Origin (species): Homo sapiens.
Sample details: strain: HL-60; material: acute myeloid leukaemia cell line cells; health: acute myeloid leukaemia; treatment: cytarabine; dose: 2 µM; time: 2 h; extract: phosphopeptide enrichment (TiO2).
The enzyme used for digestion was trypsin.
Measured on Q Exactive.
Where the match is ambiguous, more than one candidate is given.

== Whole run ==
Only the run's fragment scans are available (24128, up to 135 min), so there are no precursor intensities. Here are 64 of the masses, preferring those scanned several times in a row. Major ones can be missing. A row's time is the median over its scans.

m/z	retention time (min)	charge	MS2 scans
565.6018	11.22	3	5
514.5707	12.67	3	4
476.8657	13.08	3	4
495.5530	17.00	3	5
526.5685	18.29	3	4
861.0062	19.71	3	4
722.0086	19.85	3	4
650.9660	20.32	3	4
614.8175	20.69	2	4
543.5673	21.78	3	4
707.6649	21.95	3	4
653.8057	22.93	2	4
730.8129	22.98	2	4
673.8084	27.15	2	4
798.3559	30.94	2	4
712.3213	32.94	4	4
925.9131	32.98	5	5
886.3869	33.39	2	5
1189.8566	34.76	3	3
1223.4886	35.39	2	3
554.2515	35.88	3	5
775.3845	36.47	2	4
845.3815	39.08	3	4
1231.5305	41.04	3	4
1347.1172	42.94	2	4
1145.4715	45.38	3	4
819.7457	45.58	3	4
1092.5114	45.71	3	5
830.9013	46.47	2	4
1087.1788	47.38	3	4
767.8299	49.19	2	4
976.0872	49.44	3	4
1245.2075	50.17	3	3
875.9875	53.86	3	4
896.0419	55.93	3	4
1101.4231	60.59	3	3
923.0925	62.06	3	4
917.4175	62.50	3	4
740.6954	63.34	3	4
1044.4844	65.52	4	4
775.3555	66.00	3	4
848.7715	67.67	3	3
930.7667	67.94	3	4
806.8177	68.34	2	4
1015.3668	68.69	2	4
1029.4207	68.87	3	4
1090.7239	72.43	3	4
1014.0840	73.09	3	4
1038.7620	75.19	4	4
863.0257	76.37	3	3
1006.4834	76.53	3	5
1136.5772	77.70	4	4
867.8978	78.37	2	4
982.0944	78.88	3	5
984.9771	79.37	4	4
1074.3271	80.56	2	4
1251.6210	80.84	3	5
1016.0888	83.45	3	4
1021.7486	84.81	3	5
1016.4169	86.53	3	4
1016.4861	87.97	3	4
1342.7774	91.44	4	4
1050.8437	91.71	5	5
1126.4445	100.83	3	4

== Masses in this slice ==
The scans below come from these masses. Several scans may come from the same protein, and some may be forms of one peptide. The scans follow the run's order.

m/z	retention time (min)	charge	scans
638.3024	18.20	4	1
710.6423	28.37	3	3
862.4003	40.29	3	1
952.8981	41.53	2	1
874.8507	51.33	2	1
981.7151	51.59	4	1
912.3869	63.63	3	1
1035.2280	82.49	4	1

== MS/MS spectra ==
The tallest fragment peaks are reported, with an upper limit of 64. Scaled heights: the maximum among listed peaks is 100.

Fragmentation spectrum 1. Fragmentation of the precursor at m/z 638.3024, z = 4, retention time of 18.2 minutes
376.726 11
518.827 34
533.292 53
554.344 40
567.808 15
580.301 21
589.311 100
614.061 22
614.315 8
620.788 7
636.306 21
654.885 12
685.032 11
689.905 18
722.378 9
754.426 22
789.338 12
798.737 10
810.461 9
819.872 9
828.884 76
Peptide matches:
- SS(+79.97)DQDSTNKEAEAAGVKPAGVRPR	long shot, 30%
- S(+79.97)SDQDSTNKEAEAAGVKPAGVRPR	long shot, 25%
- SSDQDS(+79.97)TNKEAEAAGVKPAGVRPR	long shot, 20%
- SSDQDST(+79.97)NKEAEAAGVKPAGVRPR	long shot, 15%
From: Ankyrin repeat and SAM domain-containing protein 1A (ANKS1A, Q92625)
Peak assignments (best match):
* 376.726 = y7++
* 518.827 = y10++
* 554.344 = y11++
* 689.905 = y14++
* 754.426 = y15++
* 685.032 = y20+++

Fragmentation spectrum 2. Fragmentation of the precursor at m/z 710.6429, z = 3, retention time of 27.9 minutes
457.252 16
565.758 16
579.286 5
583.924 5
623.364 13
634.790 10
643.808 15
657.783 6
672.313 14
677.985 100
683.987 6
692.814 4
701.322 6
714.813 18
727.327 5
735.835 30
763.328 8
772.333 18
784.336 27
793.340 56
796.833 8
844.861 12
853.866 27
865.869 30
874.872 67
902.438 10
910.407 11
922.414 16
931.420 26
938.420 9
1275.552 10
Peptide matches: unidentified

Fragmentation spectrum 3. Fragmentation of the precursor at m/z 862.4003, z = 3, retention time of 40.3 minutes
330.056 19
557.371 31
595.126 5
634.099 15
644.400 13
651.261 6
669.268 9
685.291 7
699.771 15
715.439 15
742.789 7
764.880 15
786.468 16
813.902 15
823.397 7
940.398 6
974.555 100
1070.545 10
Peptide matches:
- SSSSSSQPEHS(+79.97)AM(+15.99)LVSTAASPSLIK	long shot, 25%
- SSSSSS(+79.97)QPEHSAM(+15.99)LVSTAASPSLIK	long shot, 15%
- SSSSS(+79.97)SQPEHSAM(+15.99)LVSTAASPSLIK	long shot, 10%
- SSSS(+79.97)SSQPEHSAM(+15.99)LVSTAASPSLIK	long shot, 10%
From: Lamina-associated polypeptide 2, isoform alpha (TMPO, P42166), if the peptide is right
Peak assignments (best match):
* 557.371 = y5
* 644.400 = y6
* 715.439 = y7
* 786.468 = y8
* 974.555 = y10
* 651.261 = b7

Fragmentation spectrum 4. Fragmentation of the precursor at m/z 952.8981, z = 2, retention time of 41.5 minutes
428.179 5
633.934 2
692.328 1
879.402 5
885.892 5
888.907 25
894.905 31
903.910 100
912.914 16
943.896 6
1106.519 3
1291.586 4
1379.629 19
Peptide matches:
- RS(+79.97)SDSWEVWGSASTNR	long shot, 35%
- RSS(+79.97)DSWEVWGSASTNR	long shot, 20%
From: ADP-ribosylation factor GTPase-activating protein 1 (ARFGAP1, Q8N6T3), if the peptide is right
Peak assignments (best match):
* 692.328 = y7
* 1106.519 = y10
* 1379.629 = y12
* 903.910 = prec-H3PO4++
* 943.896 = prec-H2O++

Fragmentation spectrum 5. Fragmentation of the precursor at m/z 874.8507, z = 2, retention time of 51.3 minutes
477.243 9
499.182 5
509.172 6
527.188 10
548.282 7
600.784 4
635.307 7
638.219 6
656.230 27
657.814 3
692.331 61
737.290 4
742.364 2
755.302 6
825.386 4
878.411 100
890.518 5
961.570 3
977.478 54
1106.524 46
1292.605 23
Peptide matches:
- SS(+79.97)DSWEVWGSASTNR	toss-up, 45%
- S(+79.97)SDSWEVWGSASTNR	long shot, 35%
- SSDS(+79.97)WEVWGSASTNR	long shot, 15%
From: ADP-ribosylation factor GTPase-activating protein 1 (ARFGAP1, Q8N6T3)
Peak assignments (best match):
* 477.243 = y4
* 548.282 = y5
* 635.307 = y6
* 692.331 = y7
* 878.411 = y8
* 977.478 = y9
* 1106.524 = y10
* 1292.605 = y11

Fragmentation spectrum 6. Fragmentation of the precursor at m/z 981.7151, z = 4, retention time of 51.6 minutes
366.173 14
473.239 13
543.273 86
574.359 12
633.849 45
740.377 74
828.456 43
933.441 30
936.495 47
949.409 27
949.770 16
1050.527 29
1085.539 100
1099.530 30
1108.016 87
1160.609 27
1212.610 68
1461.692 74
Peptide matches:
- LDHINFPVFEPSTPDPAPAKNESS(+79.97)PAPPDSDADKLK	toss-up, 40%
- LDHINFPVFEPSTPDPAPAKNES(+79.97)SPAPPDSDADKLK	long shot, 20%
From: Nonsense-mediated mRNA decay factor SMG8 (SMG8, Q8ND04), if the peptide is right
Peak assignments (best match):
* 574.359 = y5
* 1085.539 = y10
* 543.273 = y10++
* 1108.016 = y21++
* 366.173 = b3
* 740.377 = b6
* 936.495 = b8
* 1212.610 = b10
* 473.239 = internal PVFE

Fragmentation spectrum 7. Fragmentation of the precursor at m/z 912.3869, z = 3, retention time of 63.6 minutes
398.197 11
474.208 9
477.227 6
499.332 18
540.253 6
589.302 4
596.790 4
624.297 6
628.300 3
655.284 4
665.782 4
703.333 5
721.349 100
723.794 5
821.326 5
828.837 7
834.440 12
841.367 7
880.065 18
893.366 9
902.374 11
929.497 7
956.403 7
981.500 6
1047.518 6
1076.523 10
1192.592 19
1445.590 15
Peptide matches:
- GS(+79.97)YHLDWDKMDDPNFIPFGGDTK	near certain, 99%
From: Transforming acidic coiled-coil-containing protein 3 (TACC3, Q9Y6A5)
Peak assignments:
* 477.227 = y5
* 624.297 = y6
* 721.349 = y7
* 834.440 = y8
* 981.500 = y9
* 1192.592 = y11
* 703.333 = y7-H2O
* 540.253 = b5-H3PO4
* 655.284 = b6-H3PO4
* 841.367 = b7-H3PO4
* 665.782 = b11-H3PO4++
* 828.837 = b14-H3PO4++
* 902.374 = b15-H3PO4++

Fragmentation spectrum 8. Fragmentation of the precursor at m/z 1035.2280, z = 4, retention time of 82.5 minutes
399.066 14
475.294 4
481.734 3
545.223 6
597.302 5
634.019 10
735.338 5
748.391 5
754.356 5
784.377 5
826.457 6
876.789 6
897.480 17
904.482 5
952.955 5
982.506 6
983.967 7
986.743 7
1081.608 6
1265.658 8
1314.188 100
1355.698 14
Peptide matches:
- S(+79.97)AC(+57.02)MLSS(+79.97)PESSLTPPLSTNLHLESELDALASLENHVK	long shot, 15%
- SAC(+57.02)MLSS(+79.97)PESSLT(+79.97)PPLSTNLHLESELDALASLENHVK	long shot, 10%
- S(+79.97)AC(+57.02)MLSSPESSLT(+79.97)PPLSTNLHLESELDALASLENHVK	long shot, 5%
From: E3 ubiquitin-protein ligase TRIM33 (TRIM33, Q9UPN9), if the peptide is right
Peak assignments (best match):
* 826.457 = y7
* 897.480 = y8
* 1081.608 = y10
* 1265.658 = y23++
* 1314.188 = y24++
* 399.066 = b3
* 1355.698 = y25-H2O++
* 545.223 = b5-H3PO4

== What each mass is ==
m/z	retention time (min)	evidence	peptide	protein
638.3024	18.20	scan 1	SS(+79.97)DQDSTNKEAEAAGVKPAGVRPR (site uncertain)	ANKS1A
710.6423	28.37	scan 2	unknown	-
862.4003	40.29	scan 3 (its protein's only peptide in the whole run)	SSSSSSQPEHS(+79.97)AM(+15.99)LVSTAASPSLIK (only a guess)	TMPO, if the peptide is right (rests on one peptide)
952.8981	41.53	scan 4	RS(+79.97)SDSWEVWGSASTNR (only a guess)	ARFGAP1, if the peptide is right
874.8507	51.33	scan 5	SS(+79.97)DSWEVWGSASTNR (site uncertain)	ARFGAP1
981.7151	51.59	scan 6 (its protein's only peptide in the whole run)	LDHINFPVFEPSTPDPAPAKNESS(+79.97)PAPPDSDADKLK (only a guess)	SMG8, if the peptide is right (rests on one peptide)
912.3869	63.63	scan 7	GS(+79.97)YHLDWDKMDDPNFIPFGGDTK	TACC3
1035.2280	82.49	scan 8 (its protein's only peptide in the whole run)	S(+79.97)AC(+57.02)MLSS(+79.97)PESSLTPPLSTNLHLESELDALASLENHVK (only a guess)	TRIM33, if the peptide is right (rests on one peptide)